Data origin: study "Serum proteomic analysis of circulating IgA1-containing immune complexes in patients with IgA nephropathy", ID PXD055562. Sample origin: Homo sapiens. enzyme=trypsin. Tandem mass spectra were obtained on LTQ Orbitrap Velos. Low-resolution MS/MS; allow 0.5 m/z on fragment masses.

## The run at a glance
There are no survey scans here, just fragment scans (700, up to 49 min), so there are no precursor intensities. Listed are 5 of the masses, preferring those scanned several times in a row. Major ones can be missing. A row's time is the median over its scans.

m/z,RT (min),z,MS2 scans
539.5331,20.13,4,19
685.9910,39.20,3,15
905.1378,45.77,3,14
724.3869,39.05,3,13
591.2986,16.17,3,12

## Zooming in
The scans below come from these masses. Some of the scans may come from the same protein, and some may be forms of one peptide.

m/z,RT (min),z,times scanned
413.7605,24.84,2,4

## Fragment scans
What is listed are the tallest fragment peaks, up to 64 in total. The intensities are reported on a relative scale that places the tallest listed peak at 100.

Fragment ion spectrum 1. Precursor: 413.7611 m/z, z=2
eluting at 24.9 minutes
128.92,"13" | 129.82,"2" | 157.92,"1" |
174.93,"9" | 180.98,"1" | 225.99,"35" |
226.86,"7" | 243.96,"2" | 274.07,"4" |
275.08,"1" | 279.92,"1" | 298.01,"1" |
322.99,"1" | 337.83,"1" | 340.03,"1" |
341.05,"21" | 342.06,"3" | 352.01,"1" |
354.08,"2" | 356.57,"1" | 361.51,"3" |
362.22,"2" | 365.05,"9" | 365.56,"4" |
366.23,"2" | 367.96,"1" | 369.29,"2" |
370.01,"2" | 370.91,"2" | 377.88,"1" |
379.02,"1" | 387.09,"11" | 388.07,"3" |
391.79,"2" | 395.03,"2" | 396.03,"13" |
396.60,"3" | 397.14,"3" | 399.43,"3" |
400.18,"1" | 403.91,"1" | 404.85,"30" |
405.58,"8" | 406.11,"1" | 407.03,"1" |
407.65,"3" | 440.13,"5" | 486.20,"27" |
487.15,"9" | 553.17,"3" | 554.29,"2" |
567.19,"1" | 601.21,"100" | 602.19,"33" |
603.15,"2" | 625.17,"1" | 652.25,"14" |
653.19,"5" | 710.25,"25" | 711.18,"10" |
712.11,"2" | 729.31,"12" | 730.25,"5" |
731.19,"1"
Assignments: no assignments
Peptide candidates: unidentified

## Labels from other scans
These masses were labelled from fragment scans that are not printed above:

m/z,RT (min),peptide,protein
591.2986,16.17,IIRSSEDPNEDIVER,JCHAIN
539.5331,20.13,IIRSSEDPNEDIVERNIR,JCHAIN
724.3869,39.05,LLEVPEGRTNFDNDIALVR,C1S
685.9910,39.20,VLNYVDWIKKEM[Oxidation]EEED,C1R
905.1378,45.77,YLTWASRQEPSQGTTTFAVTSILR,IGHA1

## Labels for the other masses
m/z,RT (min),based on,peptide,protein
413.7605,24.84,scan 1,no label,-